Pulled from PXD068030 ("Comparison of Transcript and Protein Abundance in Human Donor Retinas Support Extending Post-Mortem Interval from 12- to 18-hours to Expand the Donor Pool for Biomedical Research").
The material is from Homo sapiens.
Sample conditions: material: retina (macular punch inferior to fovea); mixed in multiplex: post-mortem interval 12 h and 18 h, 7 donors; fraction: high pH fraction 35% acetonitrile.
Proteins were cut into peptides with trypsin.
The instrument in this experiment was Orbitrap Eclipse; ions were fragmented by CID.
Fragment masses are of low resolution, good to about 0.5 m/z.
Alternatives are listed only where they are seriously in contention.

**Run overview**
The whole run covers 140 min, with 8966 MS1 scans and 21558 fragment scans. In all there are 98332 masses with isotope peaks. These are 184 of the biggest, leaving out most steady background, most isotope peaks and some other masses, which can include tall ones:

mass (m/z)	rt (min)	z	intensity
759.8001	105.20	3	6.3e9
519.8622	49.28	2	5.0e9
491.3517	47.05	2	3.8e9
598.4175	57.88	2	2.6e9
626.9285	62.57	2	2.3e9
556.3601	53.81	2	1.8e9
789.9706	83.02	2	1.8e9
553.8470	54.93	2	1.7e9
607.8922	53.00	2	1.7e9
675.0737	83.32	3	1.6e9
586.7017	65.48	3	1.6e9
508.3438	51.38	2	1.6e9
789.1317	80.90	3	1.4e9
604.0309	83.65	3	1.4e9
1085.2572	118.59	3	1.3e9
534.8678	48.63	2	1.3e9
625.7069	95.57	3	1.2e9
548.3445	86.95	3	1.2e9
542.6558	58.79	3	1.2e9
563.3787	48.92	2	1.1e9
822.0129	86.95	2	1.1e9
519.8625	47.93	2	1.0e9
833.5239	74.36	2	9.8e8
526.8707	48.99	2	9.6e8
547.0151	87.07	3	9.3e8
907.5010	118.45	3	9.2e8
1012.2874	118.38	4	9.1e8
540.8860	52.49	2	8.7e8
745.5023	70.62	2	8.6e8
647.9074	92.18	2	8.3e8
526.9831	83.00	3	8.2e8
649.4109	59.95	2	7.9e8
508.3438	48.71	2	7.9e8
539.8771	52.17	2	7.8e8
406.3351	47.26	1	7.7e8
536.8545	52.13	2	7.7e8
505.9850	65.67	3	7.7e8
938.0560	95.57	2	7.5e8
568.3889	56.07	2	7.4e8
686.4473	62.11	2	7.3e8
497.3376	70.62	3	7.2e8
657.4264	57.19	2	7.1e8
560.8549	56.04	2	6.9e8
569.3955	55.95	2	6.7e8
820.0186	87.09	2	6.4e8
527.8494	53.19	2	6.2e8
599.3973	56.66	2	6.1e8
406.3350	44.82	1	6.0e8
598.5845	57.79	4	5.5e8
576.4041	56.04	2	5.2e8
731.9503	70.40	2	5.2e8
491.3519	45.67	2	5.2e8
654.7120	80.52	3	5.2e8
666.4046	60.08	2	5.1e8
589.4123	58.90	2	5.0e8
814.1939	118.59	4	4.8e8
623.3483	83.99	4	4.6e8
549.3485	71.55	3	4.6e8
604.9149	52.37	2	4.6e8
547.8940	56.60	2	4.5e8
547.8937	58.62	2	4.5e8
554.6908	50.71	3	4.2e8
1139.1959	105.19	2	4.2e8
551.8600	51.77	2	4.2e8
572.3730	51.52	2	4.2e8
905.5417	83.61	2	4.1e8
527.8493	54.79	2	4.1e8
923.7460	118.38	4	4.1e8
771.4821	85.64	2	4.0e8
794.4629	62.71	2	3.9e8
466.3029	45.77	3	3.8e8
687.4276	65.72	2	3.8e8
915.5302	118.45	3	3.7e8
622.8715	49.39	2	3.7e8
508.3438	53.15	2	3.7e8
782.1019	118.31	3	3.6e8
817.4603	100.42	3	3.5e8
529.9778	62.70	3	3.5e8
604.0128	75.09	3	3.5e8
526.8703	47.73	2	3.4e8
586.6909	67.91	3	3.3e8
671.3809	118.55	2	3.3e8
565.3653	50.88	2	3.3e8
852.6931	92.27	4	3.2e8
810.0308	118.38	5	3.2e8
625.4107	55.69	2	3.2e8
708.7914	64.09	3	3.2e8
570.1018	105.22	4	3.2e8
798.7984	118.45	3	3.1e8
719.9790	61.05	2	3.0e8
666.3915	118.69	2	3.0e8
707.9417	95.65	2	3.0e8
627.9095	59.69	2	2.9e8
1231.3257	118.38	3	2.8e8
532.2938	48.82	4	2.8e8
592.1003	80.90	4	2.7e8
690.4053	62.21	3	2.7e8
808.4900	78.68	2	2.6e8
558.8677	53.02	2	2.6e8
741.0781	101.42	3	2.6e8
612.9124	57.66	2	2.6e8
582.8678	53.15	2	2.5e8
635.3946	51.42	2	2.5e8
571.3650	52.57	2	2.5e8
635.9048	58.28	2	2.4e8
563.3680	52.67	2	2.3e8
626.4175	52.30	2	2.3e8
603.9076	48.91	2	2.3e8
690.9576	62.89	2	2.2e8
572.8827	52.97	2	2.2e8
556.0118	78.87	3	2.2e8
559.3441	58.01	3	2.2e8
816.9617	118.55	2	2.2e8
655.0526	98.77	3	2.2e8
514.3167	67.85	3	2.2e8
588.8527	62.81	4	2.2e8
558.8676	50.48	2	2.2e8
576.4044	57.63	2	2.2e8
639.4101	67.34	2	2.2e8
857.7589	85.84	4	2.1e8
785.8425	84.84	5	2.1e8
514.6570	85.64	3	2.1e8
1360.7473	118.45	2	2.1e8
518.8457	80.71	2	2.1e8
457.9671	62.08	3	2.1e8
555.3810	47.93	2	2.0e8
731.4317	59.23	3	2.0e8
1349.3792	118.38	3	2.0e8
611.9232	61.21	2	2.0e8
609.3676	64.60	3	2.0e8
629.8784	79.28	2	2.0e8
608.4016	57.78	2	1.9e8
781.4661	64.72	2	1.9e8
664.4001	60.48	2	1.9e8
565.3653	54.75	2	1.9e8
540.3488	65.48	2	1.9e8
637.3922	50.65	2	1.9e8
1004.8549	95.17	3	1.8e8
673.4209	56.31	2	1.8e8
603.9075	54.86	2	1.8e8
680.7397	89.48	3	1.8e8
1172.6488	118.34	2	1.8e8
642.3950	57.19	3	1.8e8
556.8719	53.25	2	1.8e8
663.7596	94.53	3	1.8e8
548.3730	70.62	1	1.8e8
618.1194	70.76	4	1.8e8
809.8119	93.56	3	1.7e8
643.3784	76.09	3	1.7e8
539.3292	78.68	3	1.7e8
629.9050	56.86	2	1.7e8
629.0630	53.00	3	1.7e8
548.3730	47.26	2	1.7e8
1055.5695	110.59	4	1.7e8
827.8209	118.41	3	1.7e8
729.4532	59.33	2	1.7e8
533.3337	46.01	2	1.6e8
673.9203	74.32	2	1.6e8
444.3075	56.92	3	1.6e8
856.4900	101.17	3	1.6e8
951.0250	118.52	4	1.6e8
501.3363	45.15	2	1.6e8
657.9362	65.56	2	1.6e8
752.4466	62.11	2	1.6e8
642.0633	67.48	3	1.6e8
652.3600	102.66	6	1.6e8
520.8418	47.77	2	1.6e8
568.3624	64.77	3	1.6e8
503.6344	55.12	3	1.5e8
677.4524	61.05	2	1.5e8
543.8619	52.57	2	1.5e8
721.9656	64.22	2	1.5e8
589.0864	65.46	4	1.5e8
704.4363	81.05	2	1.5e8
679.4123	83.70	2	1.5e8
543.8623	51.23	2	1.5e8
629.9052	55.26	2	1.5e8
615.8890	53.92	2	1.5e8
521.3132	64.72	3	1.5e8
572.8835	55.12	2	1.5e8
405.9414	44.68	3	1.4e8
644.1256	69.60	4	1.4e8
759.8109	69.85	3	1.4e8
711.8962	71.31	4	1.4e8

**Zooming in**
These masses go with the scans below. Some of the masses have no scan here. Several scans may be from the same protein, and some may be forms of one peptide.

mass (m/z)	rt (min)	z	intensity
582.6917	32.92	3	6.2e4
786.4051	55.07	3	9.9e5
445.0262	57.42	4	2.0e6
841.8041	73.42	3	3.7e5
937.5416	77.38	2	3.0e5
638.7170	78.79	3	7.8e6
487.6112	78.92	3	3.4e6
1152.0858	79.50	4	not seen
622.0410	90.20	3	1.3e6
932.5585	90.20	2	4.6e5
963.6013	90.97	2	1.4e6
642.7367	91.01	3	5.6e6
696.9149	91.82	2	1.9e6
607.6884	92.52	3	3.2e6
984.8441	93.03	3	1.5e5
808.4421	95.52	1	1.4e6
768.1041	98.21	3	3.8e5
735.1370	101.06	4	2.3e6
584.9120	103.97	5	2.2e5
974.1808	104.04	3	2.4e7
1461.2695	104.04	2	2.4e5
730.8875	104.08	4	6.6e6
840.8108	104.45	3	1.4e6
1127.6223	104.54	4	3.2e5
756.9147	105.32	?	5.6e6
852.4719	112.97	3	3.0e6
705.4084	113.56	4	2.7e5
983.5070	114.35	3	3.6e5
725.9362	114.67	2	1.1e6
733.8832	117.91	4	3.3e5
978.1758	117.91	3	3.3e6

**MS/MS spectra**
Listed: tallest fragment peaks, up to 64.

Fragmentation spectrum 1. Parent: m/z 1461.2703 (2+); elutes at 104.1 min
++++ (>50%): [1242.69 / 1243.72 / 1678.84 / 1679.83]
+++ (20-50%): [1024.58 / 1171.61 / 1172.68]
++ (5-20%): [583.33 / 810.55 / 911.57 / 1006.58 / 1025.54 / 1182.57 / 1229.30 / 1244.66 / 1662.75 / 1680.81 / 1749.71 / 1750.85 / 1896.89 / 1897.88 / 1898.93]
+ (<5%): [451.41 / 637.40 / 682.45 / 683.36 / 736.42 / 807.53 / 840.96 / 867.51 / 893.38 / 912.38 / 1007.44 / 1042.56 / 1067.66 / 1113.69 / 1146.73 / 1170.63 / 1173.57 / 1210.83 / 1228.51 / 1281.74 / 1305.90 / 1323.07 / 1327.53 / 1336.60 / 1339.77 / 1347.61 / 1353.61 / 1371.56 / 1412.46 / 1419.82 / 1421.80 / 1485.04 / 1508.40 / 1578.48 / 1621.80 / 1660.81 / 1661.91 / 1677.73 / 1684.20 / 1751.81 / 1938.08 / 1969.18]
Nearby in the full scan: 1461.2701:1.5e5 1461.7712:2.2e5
Fragment annotation: y1 at 451.41, b2 at 583.33, y2 at 637.40, b3 at 682.45, y3 at 736.42, y4 at 807.53, b4 at 810.55, b5-H2O at 893.38, b5 at 911.57, b6-H2O at 1006.58, b6-H2O iso1 at 1007.44, b6 at 1024.58, b6 iso1 at 1025.54, y6 at 1067.66, b7 at 1171.61, b7 iso1 at 1172.68, y7 at 1182.57, b8 at 1242.69, b8 iso1 at 1243.72, b9 at 1339.77, y9-NH3 at 1353.61, b10-NH3 at 1419.82, y12-H2O at 1660.81, y12 at 1678.84, y12 iso1 at 1679.83, y13 at 1749.71, y13 iso1 at 1750.85, y14 at 1896.89, y14 iso1 at 1897.88
Proposed peptide: [+304.2071]-FMVQTIFAPPNTSDMEAVWK[+304.2071] isolated at M+1
Reliability: 99%

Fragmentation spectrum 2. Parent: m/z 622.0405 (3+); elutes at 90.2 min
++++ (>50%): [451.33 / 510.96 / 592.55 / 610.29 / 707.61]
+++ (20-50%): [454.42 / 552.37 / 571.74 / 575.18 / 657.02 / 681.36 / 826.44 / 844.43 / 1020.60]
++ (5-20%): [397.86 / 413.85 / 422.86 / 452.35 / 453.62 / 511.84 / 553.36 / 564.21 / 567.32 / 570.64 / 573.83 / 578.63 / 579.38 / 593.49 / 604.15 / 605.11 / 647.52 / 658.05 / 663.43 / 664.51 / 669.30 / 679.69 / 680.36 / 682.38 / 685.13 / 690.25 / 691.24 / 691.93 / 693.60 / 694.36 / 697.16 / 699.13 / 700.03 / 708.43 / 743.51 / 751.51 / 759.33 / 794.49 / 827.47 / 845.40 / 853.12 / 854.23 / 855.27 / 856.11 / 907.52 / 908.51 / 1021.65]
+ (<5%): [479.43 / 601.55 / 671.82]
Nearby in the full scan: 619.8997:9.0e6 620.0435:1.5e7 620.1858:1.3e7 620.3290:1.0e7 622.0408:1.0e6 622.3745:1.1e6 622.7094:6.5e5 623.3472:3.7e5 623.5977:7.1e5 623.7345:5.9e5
Fragment annotation: y4++ at 422.86, y1 at 451.33, y1 iso1 at 452.35, b5++ at 454.42, y5++ at 479.43, b6++ at 510.96, y2 at 552.37, y2 iso1 at 553.36, b2 at 567.32, b7++ at 592.55, b8++ at 657.02, b3 at 680.36, y3 at 681.36, y3 iso1 at 682.38, b9++ at 707.61, b4 at 794.49, y4-H2O at 826.44, y4-H2O iso1 at 827.47, y4 at 844.43, y4 iso1 at 845.40, b5 at 907.52, b5 iso1 at 908.51, b6 at 1020.60, b6 iso1 at 1021.65
Proposed peptide: [+304.2071]-YVLNLLYETK[+304.2071]
Reliability: 99%

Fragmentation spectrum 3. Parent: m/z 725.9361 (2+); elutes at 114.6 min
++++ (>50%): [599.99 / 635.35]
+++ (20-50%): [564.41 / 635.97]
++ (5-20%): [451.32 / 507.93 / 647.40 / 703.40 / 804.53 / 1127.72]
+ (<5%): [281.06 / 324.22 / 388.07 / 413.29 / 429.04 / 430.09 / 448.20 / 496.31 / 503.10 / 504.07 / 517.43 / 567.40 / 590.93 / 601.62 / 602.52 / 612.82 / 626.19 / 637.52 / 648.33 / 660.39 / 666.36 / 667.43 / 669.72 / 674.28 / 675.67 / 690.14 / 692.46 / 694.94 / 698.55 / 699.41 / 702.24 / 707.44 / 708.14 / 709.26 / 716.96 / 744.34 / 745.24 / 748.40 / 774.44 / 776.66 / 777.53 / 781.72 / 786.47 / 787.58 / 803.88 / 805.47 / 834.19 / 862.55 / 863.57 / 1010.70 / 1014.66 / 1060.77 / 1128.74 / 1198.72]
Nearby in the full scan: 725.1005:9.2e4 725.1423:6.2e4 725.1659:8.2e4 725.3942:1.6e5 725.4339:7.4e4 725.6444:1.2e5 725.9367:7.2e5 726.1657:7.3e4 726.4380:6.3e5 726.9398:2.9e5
Fragment annotation: b7++ at 564.41, y6 at 647.40, y6 iso1 at 648.33, b3 at 703.40, y7 at 748.40, b4-H2O at 786.47, b4-H2O iso1 at 787.58, b4 at 804.53, b4 iso1 at 805.47, b6 at 1014.66, b7 at 1127.72, b7 iso1 at 1128.74, b8 at 1198.72
Proposed peptide: [+304.2071]-LVWTPLLAAY
Reliability: 90%

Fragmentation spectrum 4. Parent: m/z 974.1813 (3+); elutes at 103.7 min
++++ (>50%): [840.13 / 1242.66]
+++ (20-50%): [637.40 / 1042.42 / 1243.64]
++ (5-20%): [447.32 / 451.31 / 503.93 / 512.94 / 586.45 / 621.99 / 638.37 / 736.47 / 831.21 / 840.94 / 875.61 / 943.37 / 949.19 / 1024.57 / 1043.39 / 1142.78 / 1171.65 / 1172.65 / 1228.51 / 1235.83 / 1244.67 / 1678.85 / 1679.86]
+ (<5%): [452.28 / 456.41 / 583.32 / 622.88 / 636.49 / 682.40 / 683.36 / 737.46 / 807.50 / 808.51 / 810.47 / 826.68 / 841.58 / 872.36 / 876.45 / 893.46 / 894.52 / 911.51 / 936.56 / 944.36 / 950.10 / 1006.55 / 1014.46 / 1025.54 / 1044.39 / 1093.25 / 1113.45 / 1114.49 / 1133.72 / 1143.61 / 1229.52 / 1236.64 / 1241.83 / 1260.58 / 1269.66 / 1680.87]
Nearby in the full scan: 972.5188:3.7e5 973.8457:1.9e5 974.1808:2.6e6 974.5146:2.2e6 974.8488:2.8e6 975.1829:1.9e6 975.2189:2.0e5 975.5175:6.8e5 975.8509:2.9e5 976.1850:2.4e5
Fragment annotation: y1 at 451.31, b2 at 583.32, b7++ at 586.45, b8++ at 621.99, y2 at 637.40, y2 iso1 at 638.37, b3 at 682.40, b3 iso1 at 683.36, y3 at 736.47, y3 iso1 at 737.46, y4 at 807.50, y4 iso1 at 808.51, b4 at 810.47, b12++ at 826.68, y12++ at 840.13, y13++ at 875.61, b5-H2O at 893.46, b5 at 911.51, y5 at 936.56, y14++ at 949.19, b6 at 1024.57, b6 iso1 at 1025.54, b17++ at 1093.25, b18++ at 1142.78, b7 at 1171.65, b7 iso1 at 1172.65, b19++ at 1235.83, b8 at 1242.66, b8 iso1 at 1243.64, y8 at 1269.66, y12 at 1678.85, y12 iso1 at 1679.86
Proposed peptide: [+304.2071]-FMVQTIFAPPNTSDMEAVWK[+304.2071]
Reliability: 99%

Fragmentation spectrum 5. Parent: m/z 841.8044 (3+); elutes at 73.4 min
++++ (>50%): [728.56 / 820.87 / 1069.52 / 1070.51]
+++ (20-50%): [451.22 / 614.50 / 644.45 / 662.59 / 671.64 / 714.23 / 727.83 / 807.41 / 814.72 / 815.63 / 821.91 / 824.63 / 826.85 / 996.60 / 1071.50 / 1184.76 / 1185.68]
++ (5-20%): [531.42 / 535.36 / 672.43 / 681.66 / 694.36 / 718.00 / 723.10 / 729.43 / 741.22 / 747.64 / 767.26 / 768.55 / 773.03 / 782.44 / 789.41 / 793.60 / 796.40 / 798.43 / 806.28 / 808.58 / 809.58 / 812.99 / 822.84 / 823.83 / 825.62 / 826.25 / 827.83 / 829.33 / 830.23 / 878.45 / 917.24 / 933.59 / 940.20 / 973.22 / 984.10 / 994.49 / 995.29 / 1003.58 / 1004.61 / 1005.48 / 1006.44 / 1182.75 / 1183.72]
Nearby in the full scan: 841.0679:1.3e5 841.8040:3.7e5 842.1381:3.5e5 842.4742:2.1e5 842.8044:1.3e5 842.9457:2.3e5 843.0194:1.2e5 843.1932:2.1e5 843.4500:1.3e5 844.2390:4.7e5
Fragment annotation: y1 at 451.22, b8++ at 614.50, b9++ at 671.64, y3 or b3 at 694.36, b10++ at 727.83, b4-H2O at 789.41, b4 or y4-H2O at 807.41, b14++ at 973.22, b6 at 1003.58, y6 at 1069.52
Proposed peptide: [+304.2071]-YLILPVHSNIPM[+15.9949]MDQK[+304.2071]
Reliability: 70%
Alternative assignments: [+304.2071]-YLILPVHSNIPMM[+15.9949]DQK[+304.2071] (prob. 25%)

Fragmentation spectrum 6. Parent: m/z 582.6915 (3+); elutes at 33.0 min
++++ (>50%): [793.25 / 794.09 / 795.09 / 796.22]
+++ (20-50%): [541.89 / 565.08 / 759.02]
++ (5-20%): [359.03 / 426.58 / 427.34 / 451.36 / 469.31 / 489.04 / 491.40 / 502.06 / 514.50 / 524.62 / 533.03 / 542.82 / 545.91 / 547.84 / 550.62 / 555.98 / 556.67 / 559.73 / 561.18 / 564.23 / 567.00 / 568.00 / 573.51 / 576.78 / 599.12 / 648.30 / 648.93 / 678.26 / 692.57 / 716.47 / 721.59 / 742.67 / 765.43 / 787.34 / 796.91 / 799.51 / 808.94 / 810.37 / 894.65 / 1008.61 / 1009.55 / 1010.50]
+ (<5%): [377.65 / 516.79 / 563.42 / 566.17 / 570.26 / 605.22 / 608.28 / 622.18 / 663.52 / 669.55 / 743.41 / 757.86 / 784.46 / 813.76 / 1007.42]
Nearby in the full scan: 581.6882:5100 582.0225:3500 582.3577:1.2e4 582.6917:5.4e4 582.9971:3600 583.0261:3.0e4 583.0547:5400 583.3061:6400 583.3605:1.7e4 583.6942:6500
Fragment annotation: y1 at 451.36, b3++ at 491.40, b4-H2O++ at 533.03, b4++ at 541.89, y2 at 550.62, parent-H2O+++ at 576.78, b5++ at 599.12, y4 at 765.43, y5 at 894.65
Proposed peptide: [+304.2071]-K[+304.2071]DETNVK[+304.2071]
Reliability: 90%

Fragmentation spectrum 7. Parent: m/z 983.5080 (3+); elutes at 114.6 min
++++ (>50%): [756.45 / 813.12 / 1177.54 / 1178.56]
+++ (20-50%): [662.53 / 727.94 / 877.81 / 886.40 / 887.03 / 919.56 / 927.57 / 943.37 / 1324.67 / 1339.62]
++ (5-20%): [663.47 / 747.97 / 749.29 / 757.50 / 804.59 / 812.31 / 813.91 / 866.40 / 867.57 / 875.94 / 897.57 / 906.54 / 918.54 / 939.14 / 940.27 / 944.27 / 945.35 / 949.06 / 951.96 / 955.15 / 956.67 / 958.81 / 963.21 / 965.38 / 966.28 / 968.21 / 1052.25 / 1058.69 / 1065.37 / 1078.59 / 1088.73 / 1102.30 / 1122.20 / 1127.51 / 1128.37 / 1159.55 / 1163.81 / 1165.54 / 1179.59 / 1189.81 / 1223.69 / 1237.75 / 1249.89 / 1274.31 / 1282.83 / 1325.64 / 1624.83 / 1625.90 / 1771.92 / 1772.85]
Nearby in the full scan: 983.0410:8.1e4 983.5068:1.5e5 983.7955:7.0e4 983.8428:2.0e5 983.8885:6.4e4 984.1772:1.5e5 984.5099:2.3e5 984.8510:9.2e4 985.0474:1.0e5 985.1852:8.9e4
Fragment annotation: b10++ at 727.94, y14++ at 747.97, b11++ at 756.45, y15++ at 804.59, b12++ at 813.12, y8 at 866.40, y8 iso1 at 867.57, b13++ at 886.40, b5 at 943.37, b5 iso1 at 944.27, y18++ at 955.15, y9 at 965.38, b19++ at 1127.51, y11-H2O at 1159.55, y11 at 1177.54, y11 iso1 at 1178.56, b21++ at 1282.83, y12 at 1324.67, y12 iso1 at 1325.64, b22++ at 1339.62, b12 at 1624.83, b12 iso1 at 1625.90, b13 at 1771.92, b13 iso1 at 1772.85
Proposed peptide: [+304.2071]-C[+57.0215]LFAM[+15.9949]PETAIGLFPDVGGGYFLPR
Reliability: 90%

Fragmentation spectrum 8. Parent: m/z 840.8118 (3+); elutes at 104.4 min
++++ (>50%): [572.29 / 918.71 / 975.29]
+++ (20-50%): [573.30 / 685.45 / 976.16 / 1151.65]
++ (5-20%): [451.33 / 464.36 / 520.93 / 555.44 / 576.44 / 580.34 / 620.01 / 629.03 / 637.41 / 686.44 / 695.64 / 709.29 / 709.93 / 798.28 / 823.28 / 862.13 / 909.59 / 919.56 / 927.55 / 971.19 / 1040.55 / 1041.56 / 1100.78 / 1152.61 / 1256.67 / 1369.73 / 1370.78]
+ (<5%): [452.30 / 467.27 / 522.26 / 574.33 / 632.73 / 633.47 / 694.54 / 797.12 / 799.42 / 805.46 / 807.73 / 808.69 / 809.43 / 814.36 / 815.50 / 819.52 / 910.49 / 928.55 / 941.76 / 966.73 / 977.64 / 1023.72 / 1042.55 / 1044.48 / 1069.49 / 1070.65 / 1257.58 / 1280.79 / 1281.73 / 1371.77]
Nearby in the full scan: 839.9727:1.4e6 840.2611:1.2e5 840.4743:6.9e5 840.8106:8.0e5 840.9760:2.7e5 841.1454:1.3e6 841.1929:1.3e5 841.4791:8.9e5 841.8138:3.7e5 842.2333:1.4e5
Fragment annotation: b6++ at 520.93, y5 at 572.29, y5 iso1 at 573.30, y10++ at 576.44, y6 or b9++ at 685.45, b4 at 814.36, b12++ at 862.13, b13++ at 918.71, b5 at 927.55, b5 iso1 at 928.55, b14++ at 975.29, b6 at 1040.55, b6 iso1 at 1041.56, y10 at 1151.65, y10 iso1 at 1152.61, b8 at 1256.67, b8 iso1 at 1257.58, b9 at 1369.73, b9 iso1 at 1370.78
Proposed peptide: [+304.2071]-FAQYLISELPQQILPTAQR
Reliability: 99%

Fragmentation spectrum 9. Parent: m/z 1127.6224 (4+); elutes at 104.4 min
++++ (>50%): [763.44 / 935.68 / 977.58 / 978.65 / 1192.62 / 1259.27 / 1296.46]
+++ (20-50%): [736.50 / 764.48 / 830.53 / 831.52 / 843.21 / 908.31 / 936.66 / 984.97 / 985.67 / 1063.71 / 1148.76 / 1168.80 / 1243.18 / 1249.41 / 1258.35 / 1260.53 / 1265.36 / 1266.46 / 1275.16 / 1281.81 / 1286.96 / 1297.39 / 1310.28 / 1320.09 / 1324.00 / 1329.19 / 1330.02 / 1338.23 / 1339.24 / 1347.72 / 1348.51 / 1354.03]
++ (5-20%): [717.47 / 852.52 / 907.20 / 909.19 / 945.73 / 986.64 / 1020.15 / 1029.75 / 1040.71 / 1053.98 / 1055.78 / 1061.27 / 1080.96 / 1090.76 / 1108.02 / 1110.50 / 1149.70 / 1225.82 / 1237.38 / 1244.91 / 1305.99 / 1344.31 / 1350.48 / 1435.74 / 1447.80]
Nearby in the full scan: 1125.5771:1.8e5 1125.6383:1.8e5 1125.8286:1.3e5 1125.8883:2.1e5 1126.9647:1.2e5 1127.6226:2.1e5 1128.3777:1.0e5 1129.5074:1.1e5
Fragment annotation: b4 at 717.47, y4 at 763.44, y4 iso1 at 764.48, b5 at 830.53, b6 at 977.58, y13++ at 985.67, y14++ at 1063.71, y16++ at 1148.76, y17++ at 1192.62
Proposed peptide: [+304.2071]-LGELLFPSSLAGETLGSFSGLRVGQ[+0.9840]ADDSTK[+304.2071]PTNK[+304.2071] isolated at M+1
Reliability: 50%
Alternative assignments: [+304.2071]-LGELLFPSSLAGETLGSFSGLRVGQADDSTK[+304.2071]PTN[+0.9840]K[+304.2071] isolated at M+1 (prob. 25%); [+304.2071]-LGELLFPSSLAGETLGSFSGLRVGQADDSTK[+304.2071]PTNK[+304.2071] isolated at M+2 (prob. 15%)

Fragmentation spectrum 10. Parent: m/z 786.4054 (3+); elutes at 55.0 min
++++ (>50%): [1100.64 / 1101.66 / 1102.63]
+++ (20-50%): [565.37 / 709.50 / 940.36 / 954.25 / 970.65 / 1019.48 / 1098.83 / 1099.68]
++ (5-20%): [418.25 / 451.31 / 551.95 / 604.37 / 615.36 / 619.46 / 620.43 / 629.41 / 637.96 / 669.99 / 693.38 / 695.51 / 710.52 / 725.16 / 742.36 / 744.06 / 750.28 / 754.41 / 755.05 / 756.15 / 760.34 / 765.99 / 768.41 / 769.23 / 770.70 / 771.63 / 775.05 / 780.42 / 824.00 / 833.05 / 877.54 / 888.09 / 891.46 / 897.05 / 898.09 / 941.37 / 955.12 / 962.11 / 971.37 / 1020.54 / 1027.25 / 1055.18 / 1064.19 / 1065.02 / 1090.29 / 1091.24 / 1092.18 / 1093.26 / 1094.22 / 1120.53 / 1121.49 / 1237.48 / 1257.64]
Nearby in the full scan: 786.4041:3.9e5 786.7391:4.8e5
Fragment annotation: b1 at 418.25, y1 at 451.31, b7-H2O++ at 551.95, y2 at 565.37, b2 at 604.37, y7++ at 619.46, b8++ at 629.41, y8++ at 669.99, y3 at 693.38, b9++ at 709.50, b4-H2O at 760.34, b11-H2O++ at 824.00, b11++ at 833.05, y12++ at 877.54, b12-H2O++ at 888.09, b5 at 891.46, b12++ at 897.05, y5 at 940.36, y5 iso1 at 941.37, b13++ at 954.25, y13++ at 970.65, b6 at 1019.48, b6 iso1 at 1020.54, y6 at 1100.64, b7 at 1120.53, b7 iso1 at 1121.49, y7 at 1237.48, b8 at 1257.64
Proposed peptide: [+304.2071]-LWSSLQTHC[+57.0215]C[+57.0215]SQNK[+304.2071]
Reliability: 99%

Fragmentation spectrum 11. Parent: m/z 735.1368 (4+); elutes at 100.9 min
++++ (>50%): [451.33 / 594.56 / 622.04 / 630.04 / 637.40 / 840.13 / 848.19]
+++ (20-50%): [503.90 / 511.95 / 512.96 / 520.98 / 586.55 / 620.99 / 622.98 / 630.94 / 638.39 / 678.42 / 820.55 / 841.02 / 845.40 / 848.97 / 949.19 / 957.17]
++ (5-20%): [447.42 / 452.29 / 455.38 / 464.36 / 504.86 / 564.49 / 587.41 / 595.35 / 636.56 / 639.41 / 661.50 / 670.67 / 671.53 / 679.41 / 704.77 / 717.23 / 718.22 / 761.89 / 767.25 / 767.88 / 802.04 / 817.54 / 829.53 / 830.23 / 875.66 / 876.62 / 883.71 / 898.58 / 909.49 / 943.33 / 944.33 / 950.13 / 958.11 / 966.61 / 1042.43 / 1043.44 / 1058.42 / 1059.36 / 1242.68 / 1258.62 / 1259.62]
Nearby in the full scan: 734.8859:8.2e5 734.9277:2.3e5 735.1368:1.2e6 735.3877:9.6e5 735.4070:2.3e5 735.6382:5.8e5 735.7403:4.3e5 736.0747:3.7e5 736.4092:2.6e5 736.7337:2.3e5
Fragment annotation: y1 at 451.33, b6++ at 520.98, b7++ at 594.56, b8++ at 630.04, y2 at 637.40, y2 iso1 at 638.39, y12++ at 840.13, y13++ at 875.66, b5-H2O at 909.49, y14++ at 949.19, b8 at 1258.62, b8 iso1 at 1259.62
Proposed peptide: [+304.2071]-FM[+15.9949]VQTIFAPPNTSDMEAVWK[+304.2071] isolated at M+1
Reliability: 85%
Alternative assignments: [+304.2071]-FMVQTIFAPPNTSDM[+15.9949]EAVWK[+304.2071] isolated at M+1 (prob. 5%)

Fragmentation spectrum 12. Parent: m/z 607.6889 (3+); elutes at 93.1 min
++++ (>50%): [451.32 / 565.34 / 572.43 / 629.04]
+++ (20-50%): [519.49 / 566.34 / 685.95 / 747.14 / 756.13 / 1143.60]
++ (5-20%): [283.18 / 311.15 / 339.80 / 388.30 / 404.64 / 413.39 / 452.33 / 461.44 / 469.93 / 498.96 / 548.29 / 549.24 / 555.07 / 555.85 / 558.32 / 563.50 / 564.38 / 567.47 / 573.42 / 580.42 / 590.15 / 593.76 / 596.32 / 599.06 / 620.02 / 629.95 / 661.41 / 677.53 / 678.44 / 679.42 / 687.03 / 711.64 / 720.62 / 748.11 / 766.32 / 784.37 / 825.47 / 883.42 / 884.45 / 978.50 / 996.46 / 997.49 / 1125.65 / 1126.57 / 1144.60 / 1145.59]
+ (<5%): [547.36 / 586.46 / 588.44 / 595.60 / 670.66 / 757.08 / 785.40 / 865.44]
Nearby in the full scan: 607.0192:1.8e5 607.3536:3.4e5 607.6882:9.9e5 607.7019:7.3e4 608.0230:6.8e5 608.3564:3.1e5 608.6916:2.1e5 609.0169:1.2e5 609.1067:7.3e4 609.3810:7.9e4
Fragment annotation: a2 or y2++ at 283.18, b2 at 311.15, y3++ at 339.80, y4++ at 413.39, y1 at 451.32, y1 iso1 at 452.33, y5++ at 469.93, b9++ at 498.96, y6++ at 519.49, y2-H2O at 547.36, y2-NH3 at 548.29, y2-NH3 iso1 at 549.24, b10-H2O++ at 563.50, y2 at 565.34, y2 iso1 at 566.34, b10++ at 572.43, b11++ at 629.04, y3 at 678.44, y3 iso1 at 679.42, b12++ at 685.95, y10++ at 720.62, y11-H2O++ at 747.14, y11++ at 756.13, b7-H2O at 766.32, b7 at 784.37, b7 iso1 at 785.40, y4 at 825.47, b8-H2O at 865.44, b8 at 883.42, b8 iso1 at 884.45, b9-H2O at 978.50, b9 at 996.46, b9 iso1 at 997.49, b10-H2O at 1125.65, b10 at 1143.60, b10 iso1 at 1144.60
Proposed peptide: YFATTSIVLFLNK[+304.2071]
Reliability: 99%

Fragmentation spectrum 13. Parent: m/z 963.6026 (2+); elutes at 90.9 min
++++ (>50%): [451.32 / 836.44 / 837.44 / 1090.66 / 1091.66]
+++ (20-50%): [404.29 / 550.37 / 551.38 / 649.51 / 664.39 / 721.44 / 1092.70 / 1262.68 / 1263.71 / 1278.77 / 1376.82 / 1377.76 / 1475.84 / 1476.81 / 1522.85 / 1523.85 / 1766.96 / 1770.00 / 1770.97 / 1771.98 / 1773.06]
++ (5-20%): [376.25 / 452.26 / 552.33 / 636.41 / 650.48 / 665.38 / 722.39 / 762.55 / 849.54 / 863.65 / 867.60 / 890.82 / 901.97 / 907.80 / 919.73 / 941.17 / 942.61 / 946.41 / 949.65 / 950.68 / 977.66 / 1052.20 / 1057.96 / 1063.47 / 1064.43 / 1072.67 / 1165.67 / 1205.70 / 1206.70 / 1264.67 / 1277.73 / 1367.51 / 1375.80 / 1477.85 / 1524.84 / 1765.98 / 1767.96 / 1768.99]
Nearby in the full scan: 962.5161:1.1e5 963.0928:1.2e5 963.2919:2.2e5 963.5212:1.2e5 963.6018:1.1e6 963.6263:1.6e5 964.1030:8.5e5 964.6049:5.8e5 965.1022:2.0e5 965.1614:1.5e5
Fragment annotation: a1 at 376.25, b1 at 404.29, y1 at 451.32, y1 iso1 at 452.26, y2 at 550.37, b2 at 551.38, b2 iso1 at 552.33, a3 at 636.41, y3 at 649.51, y3 iso1 at 650.48, b3 at 664.39, b3 iso1 at 665.38, b4 at 721.44, y4 at 762.55, b5 at 836.44, b5 iso1 at 837.44, y5 at 863.65, b6 at 949.65, y6 at 977.66, b7 at 1063.47, y7-H2O at 1072.67, y7 at 1090.66, y8 at 1205.70, y8 iso1 at 1206.70, y9 at 1262.68, b9 at 1277.73, y10 at 1375.80, b10 at 1376.82, b10 iso1 at 1377.76, b11 at 1475.84, y11 at 1522.85
Proposed peptide: [+304.2071]-VFIGN[+0.9840]LNTLVVK[+304.2071]
Reliability: 99%

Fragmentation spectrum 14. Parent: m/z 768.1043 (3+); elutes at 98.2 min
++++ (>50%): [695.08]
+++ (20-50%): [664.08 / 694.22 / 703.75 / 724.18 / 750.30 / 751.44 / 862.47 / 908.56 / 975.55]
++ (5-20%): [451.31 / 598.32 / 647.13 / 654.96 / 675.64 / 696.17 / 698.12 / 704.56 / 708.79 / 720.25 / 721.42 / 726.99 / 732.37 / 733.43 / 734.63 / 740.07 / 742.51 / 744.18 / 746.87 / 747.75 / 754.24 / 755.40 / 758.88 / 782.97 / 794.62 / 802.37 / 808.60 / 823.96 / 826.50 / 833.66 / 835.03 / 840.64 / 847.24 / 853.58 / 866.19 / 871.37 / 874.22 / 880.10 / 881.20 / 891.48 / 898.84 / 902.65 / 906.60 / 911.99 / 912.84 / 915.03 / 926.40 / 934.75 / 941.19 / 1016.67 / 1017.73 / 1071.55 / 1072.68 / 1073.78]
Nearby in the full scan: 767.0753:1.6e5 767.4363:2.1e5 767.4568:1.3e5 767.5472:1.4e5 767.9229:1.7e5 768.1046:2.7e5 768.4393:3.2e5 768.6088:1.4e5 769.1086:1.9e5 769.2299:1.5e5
Fragment annotation: y12++ at 664.08, y13++ at 720.25, b5 at 862.47, y8 at 906.60, b6 at 975.55
Proposed peptide: [+304.2071]-LSFPLLPDHATALVEAFR isolated at M+1
Reliability: 30%

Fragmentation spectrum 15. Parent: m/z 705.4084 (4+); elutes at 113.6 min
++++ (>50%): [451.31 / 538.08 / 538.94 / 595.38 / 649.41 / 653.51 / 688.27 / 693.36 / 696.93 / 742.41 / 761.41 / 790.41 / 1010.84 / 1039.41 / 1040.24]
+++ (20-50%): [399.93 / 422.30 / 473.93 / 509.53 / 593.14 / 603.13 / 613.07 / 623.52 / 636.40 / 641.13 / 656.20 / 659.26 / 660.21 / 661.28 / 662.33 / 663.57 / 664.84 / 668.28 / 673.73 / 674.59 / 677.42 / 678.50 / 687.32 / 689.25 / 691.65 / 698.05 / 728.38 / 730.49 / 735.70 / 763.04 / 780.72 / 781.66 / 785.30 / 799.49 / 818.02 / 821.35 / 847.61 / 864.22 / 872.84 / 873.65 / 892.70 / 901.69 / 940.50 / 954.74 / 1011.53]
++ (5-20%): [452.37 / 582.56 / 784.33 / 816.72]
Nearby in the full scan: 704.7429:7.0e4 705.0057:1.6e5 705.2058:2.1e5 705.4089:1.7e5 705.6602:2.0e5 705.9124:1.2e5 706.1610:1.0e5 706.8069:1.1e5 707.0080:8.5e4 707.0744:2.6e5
Fragment annotation: y1 at 451.31, y1 iso1 at 452.37, y14+++ at 582.56, y3 at 595.38, b5 at 730.49, y4 at 742.41, y5 at 799.49, b15++ at 821.35, y14++ at 872.84, y15++ at 901.69, b18++ at 1010.84, b19++ at 1039.41
Proposed peptide: [+304.2071]-GLIAAICAGPTALLAHEIGFGSK[+304.2071]
Reliability: 90%

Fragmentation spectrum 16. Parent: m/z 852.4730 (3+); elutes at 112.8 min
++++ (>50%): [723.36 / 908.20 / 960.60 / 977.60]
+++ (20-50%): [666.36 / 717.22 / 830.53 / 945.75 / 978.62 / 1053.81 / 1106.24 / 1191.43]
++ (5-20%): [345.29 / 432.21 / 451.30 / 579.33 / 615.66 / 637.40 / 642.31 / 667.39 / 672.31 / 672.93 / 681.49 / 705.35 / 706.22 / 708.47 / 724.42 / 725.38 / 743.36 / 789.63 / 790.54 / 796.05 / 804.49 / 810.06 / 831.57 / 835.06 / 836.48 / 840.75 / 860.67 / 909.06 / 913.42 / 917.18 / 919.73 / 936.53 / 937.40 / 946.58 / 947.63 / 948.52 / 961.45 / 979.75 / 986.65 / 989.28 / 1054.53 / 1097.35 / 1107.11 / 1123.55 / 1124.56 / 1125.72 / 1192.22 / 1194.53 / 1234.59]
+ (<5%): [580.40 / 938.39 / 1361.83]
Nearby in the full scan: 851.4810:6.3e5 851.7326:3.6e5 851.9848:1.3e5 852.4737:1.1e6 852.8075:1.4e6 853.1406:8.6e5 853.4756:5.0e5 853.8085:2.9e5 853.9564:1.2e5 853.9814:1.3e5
Fragment annotation: y3 at 345.29, y4 at 432.21, y5 at 579.33, y5 iso1 at 580.40, y6 at 666.36, y6 iso1 at 667.39, y7-H2O at 705.35, b11++ at 717.22, y7 at 723.36, y7 iso1 at 724.42, b13++ at 810.06, b5 at 830.53, b5 iso1 at 831.57, y8 at 836.48, b14++ at 860.67, b15-H2O++ at 908.20, b15++ at 917.18, b16-H2O++ at 936.53, y9 at 937.40, y9 iso1 at 938.39, b16++ at 945.75, b6 at 977.60, b6 iso1 at 978.62, b17++ at 989.28, b18-H2O++ at 1053.81, b19++ at 1106.24, y11 at 1123.55, y11 iso1 at 1124.56, b21++ at 1191.43, y12 at 1194.53, b10 at 1361.83
Proposed peptide: [+304.2071]-LGELLFPSSLAGETLGSFSGLR
Reliability: 99%

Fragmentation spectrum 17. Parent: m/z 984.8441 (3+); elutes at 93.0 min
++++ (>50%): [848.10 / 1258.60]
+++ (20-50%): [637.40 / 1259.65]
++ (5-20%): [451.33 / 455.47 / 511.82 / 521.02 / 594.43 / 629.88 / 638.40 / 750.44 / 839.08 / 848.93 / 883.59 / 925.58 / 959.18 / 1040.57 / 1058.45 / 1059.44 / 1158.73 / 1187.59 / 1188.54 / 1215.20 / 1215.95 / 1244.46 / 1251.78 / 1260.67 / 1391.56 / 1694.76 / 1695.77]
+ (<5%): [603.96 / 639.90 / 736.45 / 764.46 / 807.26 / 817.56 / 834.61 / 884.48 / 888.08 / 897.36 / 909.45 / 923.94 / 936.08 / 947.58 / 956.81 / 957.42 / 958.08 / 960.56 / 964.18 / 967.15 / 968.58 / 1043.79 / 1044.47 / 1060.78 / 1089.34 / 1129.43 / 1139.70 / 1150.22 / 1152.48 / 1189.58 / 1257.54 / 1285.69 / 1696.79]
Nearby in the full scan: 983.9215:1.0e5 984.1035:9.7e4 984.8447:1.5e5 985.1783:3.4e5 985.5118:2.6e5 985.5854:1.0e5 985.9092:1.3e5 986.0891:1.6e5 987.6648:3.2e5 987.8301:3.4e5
Against scan 4, the neutral mass is about 31.99 Da heavier. The peaks in common include that scan's y1, y2 and y3. Shifted by that mass, divided by the ion's charge: scan 4's b18++ to 1158.73.
Fragment annotation: y1 at 451.33, b7++ at 594.43, b8++ at 629.88, y2 at 637.40, y2 iso1 at 638.40, y3 at 736.45, b12++ at 834.61, y12-H2O++ at 839.08, y12++ at 848.10, y13++ at 883.59, b5-H2O at 909.45, b6 at 1040.57, b18++ at 1158.73, b7 at 1187.59, b7 iso1 at 1188.54, b8 at 1258.60, b8 iso1 at 1259.65, y8 at 1285.69, y12 at 1694.76, y12 iso1 at 1695.77
Proposed peptide: [+304.2071]-FM[+15.9949]VQTIFAPPNTSDM[+15.9949]EAVWK[+304.2071]
Reliability: 99%

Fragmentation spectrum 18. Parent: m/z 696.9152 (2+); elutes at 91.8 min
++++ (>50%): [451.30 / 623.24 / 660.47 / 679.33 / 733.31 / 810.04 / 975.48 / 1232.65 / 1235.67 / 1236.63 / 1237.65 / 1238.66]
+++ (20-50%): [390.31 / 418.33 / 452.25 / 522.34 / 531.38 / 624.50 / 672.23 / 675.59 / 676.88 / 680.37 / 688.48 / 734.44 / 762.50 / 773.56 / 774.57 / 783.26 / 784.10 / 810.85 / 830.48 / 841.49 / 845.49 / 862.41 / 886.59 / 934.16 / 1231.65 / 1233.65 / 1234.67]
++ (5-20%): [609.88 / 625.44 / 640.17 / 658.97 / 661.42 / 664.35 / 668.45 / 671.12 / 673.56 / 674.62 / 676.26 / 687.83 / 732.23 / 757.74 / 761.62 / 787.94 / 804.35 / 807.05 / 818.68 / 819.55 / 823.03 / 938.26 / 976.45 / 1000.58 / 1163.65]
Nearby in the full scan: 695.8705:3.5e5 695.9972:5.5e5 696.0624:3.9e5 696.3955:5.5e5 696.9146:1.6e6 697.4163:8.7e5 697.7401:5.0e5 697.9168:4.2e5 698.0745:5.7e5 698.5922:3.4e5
Fragment annotation: a1 at 390.31, b1 at 418.33, b2 at 531.38, b3 at 660.47, b3 iso1 at 661.42, parent-H2O++ at 687.83, y6 at 733.31, y6 iso1 at 734.44, b4 at 773.56, y7 at 862.41, b5 at 886.59, y8 at 975.48, y8 iso1 at 976.45, b6 at 1000.58
Proposed peptide: [+304.2071]-LIEILNSMR
Reliability: 99%

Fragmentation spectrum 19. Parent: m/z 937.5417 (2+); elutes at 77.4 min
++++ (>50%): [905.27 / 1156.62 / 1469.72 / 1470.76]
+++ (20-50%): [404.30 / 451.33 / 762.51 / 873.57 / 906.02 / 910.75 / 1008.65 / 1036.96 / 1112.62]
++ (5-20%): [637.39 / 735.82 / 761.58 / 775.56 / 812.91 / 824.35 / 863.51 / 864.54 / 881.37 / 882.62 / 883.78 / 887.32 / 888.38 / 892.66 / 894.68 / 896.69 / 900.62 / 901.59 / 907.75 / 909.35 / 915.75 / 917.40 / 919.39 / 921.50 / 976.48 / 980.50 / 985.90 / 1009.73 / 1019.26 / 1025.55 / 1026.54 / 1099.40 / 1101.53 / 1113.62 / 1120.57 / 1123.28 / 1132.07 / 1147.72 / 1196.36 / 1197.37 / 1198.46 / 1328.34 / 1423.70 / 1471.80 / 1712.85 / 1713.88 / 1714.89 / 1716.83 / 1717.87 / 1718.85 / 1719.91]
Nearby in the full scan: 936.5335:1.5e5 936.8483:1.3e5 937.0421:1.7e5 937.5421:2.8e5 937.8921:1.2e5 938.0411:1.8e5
Fragment annotation: nothing assigned
Proposed peptide: no peptide assigned

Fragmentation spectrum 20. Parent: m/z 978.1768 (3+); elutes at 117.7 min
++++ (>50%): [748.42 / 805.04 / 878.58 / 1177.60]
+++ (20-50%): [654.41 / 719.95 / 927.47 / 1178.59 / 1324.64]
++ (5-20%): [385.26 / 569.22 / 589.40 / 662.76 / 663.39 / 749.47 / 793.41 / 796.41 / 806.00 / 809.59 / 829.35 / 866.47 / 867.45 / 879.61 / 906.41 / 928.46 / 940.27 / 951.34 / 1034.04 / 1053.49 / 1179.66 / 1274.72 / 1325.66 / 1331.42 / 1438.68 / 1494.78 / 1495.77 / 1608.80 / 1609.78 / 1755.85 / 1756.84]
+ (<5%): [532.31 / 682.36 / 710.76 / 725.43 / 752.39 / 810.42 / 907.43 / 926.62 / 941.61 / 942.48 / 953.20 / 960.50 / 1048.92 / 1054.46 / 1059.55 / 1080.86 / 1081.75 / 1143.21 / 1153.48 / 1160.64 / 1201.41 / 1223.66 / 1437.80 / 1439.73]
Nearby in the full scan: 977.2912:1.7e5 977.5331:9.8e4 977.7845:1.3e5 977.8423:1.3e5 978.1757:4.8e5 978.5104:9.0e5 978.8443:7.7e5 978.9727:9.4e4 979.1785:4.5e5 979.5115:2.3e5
Relative to scan 7, the neutral mass is about 15.99 Da lighter. The peaks in common include scan 7's y8, y11 and y12. Shifted by that mass, divided by the ion's charge: that scan's b5 to 927.47, b12 to 1608.80, b12++ to 805.04, b13 to 1755.85, b13++ to 878.58.
Fragment annotation: y3 at 385.26, y4 at 532.31, y11++ at 589.40, y12++ at 662.76, b3 at 725.43, y6 at 752.39, b4 at 796.41, b12++ at 805.04, y8 at 866.47, y8 iso1 at 867.45, b13++ at 878.58, b5 at 927.47, b5 iso1 at 928.46, b16++ at 1034.04, b17-H2O++ at 1053.49, b7 at 1153.48, y11-NH3 at 1160.64, y11 at 1177.60, y11 iso1 at 1178.59, b21++ at 1274.72, y12 at 1324.64, b22++ at 1331.42, y13 at 1437.80, b10 at 1438.68, b10 iso1 at 1439.73, y14 at 1494.78, b11 at 1495.77, b12 at 1608.80, b12 iso1 at 1609.78, b13 at 1755.85, b13 iso1 at 1756.84
Proposed peptide: [+304.2071]-C[+57.0215]LFAMPETAIGLFPDVGGGYFLPR
Reliability: 99%

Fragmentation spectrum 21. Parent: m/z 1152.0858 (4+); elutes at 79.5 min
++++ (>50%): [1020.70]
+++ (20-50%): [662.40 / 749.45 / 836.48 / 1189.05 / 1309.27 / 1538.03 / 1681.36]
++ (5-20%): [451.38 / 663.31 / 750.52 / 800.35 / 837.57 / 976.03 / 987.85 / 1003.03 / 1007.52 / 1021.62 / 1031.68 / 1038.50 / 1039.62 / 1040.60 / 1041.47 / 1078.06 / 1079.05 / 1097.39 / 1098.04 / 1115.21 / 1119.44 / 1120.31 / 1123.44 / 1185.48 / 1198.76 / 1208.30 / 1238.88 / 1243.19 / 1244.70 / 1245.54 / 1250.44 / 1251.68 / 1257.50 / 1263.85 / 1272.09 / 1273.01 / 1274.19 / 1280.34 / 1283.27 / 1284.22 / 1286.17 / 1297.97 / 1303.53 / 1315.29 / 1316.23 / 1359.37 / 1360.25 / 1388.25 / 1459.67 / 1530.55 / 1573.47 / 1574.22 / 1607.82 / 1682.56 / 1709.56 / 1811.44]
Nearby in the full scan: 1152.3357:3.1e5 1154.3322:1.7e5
Fragment annotation: y1 at 451.38, y3 at 662.40, y3 iso1 at 663.31, y4 at 749.45, y4 iso1 at 750.52, y5 at 836.48, y5 iso1 at 837.57, b14++ at 1020.70, y19++ at 1031.68, y7 at 1040.60, b18++ at 1198.76, y9 at 1244.70, y9 iso1 at 1245.54, b19++ at 1272.09, y24++ at 1283.27, b21++ at 1359.37, y11 at 1459.67, b26++ at 1538.03, b27++ at 1573.47, b13 at 1607.82, b30++ at 1709.56, b32++ at 1811.44
Proposed peptide: [+304.2071]-TFGGFASSSFGEQK[+304.2071]PTGTFSSGGGSVASQGFGFSSPNK[+304.2071] isolated at M+1
Reliability: 90%

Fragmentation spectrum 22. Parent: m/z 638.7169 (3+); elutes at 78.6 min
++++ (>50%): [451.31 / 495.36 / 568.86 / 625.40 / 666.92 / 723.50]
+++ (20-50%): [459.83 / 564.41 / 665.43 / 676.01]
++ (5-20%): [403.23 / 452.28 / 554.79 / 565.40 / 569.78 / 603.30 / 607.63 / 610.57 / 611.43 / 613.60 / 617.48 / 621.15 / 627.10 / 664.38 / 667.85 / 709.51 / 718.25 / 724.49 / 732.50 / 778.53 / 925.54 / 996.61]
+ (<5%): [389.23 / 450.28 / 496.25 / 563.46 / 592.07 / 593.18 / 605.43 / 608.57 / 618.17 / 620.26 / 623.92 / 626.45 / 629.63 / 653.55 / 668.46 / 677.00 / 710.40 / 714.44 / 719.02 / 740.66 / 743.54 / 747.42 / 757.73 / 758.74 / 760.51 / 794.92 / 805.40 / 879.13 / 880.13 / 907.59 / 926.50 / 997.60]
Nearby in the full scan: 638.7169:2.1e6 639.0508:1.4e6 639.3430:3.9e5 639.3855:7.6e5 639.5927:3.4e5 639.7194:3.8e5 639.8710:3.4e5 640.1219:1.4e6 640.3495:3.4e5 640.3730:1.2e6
Fragment annotation: b4++ at 403.23, y1 at 451.31, y1 iso1 at 452.28, b5++ at 459.83, b6++ at 495.36, y2 at 564.41, y2 iso1 at 565.40, b7++ at 568.86, y8++ at 623.92, b8++ at 625.40, y3 at 665.43, b9-H2O++ or y9++ at 666.92, b3 at 668.46, b9++ at 676.01, b10-H2O++ at 723.50, b10++ at 732.50, y4-H2O at 760.51, y4 at 778.53, b4 at 805.40, y5 at 925.54, y5 iso1 at 926.50, y6 at 996.61, y6 iso1 at 997.60
Proposed peptide: [+304.2071]-EFSHIAFLTIK[+304.2071]
Reliability: 99%

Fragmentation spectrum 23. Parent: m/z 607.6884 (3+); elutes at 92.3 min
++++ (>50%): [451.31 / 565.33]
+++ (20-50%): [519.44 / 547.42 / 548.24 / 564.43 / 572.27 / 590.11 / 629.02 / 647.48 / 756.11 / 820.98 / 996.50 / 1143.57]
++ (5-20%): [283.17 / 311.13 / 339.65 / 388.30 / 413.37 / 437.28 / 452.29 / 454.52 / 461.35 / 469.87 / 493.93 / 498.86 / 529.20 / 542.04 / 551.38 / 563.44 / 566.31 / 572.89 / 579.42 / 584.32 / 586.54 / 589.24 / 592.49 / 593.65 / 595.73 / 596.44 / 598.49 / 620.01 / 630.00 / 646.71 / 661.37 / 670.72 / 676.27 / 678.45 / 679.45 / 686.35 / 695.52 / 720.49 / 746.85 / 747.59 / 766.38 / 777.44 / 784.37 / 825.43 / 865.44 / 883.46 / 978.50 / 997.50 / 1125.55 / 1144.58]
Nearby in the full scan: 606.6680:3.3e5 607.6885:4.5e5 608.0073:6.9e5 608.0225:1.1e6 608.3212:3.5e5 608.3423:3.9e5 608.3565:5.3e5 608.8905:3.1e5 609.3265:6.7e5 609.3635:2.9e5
Same precursor as scan 12. Recurring here: that scan's y2, y3, y4, y4++, y5++, y6++, y10++ and y11++.
Fragment annotation: y2++ or a2 at 283.17, b2 at 311.13, y4++ at 413.37, y1 at 451.31, y1 iso1 at 452.29, y5++ at 469.87, b9++ at 498.86, y6++ at 519.44, b10-H2O++ at 563.44, y2 at 565.33, y2 iso1 at 566.31, b10++ at 572.27, b5 at 584.32, b11++ at 629.02, y3 at 678.45, y3 iso1 at 679.45, b12++ at 686.35, y10++ at 720.49, y11++ at 756.11, b7-H2O at 766.38, b7 at 784.37, y4 at 825.43, b8-H2O at 865.44, b8 at 883.46, b9-H2O at 978.50, b9 at 996.50, b9 iso1 at 997.50, b10-H2O at 1125.55, b10 at 1143.57, b10 iso1 at 1144.58
Proposed peptide: YFATTSIVLFLNK[+304.2071]
Reliability: 99%

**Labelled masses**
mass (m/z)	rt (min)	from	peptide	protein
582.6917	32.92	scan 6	[+304.2071]-K[+304.2071]DETNVK[+304.2071]	HNRNPC
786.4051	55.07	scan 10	[+304.2071]-LWSSLQTHC[+57.0215]C[+57.0215]SQNK[+304.2071]	CTSA
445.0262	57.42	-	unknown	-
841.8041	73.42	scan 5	[+304.2071]-YLILPVHSNIPM[+15.9949]MDQK[+304.2071] (site uncertain)	DHX30
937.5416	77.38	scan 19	unknown	-
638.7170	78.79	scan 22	[+304.2071]-EFSHIAFLTIK[+304.2071]	CTSA
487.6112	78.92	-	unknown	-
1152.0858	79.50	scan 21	[+304.2071]-TFGGFASSSFGEQK[+304.2071]PTGTFSSGGGSVASQGFGFSSPNK[+304.2071] isolated at M+1	NUP214
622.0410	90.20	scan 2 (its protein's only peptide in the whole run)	[+304.2071]-YVLNLLYETK[+304.2071]	PPEF2 (rests on one peptide)
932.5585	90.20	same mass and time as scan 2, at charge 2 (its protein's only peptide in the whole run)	[+304.2071]-YVLNLLYETK[+304.2071]	PPEF2 (rests on one peptide)
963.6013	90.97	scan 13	[+304.2071]-VFIGN[+0.9840]LNTLVVK[+304.2071]	HNRNPC (or a close relative)
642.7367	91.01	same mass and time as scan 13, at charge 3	[+304.2071]-VFIGN[+0.9840]LNTLVVK[+304.2071]	HNRNPC (or a close relative)
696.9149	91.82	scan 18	[+304.2071]-LIEILNSMR	CTIF
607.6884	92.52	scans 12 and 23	YFATTSIVLFLNK[+304.2071]	GNAT1
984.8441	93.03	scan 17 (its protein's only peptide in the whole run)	[+304.2071]-FM[+15.9949]VQTIFAPPNTSDM[+15.9949]EAVWK[+304.2071]	VAPA (rests on one peptide)
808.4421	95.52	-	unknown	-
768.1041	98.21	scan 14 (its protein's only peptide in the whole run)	[+304.2071]-LSFPLLPDHATALVEAFR isolated at M+1 (only a guess)	PPEF2, if the peptide is right (rests on one peptide)
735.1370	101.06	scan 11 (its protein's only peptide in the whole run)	[+304.2071]-FM[+15.9949]VQTIFAPPNTSDMEAVWK[+304.2071] isolated at M+1 (site uncertain)	VAPA (rests on one peptide)
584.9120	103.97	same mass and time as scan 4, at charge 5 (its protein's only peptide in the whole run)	[+304.2071]-FMVQTIFAPPNTSDMEAVWK[+304.2071]	VAPA (rests on one peptide)
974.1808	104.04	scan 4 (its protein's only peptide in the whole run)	[+304.2071]-FMVQTIFAPPNTSDMEAVWK[+304.2071]	VAPA (rests on one peptide)
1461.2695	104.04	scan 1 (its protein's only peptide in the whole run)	[+304.2071]-FMVQTIFAPPNTSDMEAVWK[+304.2071] isolated at M+1	VAPA (rests on one peptide)
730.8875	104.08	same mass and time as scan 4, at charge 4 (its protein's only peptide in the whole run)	[+304.2071]-FMVQTIFAPPNTSDMEAVWK[+304.2071]	VAPA (rests on one peptide)
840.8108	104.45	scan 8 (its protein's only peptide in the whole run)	[+304.2071]-FAQYLISELPQQILPTAQR	ZSWIM8 (rests on one peptide)
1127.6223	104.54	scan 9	[+304.2071]-LGELLFPSSLAGETLGSFSGLRVGQ[+0.9840]ADDSTK[+304.2071]PTNK[+304.2071] isolated at M+1 (uncertain)	NUP214
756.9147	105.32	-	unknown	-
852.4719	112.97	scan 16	[+304.2071]-LGELLFPSSLAGETLGSFSGLR	NUP214
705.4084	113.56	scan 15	[+304.2071]-GLIAAICAGPTALLAHEIGFGSK[+304.2071]	PARK7
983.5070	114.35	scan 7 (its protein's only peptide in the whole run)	[+304.2071]-C[+57.0215]LFAM[+15.9949]PETAIGLFPDVGGGYFLPR	HIBCH (rests on one peptide)
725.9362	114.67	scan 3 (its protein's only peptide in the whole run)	[+304.2071]-LVWTPLLAAY	ARFGEF2 (rests on one peptide)
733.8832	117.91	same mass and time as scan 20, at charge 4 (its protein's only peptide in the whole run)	[+304.2071]-C[+57.0215]LFAMPETAIGLFPDVGGGYFLPR	HIBCH (rests on one peptide)
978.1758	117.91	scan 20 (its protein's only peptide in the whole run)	[+304.2071]-C[+57.0215]LFAMPETAIGLFPDVGGGYFLPR	HIBCH (rests on one peptide)

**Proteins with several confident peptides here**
- Scans 6 and 13: 2 peptides of Heterogeneous nuclear ribonucleoproteins C1/C2 (HNRNPC, P07910). These scans cover residues 18-29 and 244-250 of its 306 residues. 1 of the peptides could also come from a close relative.
- Scans 9, 16 and 21: 3 peptides of Nuclear pore complex protein Nup214 (NUP214, P35658). These scans cover residues 1317-1351 and 1929-1966 of its 2090 residues.
- Scans 10 and 22: 2 peptides of Lysosomal protective protein (CTSA, P10619). These scans cover residues 232-245 and 443-453 of its 480 residues.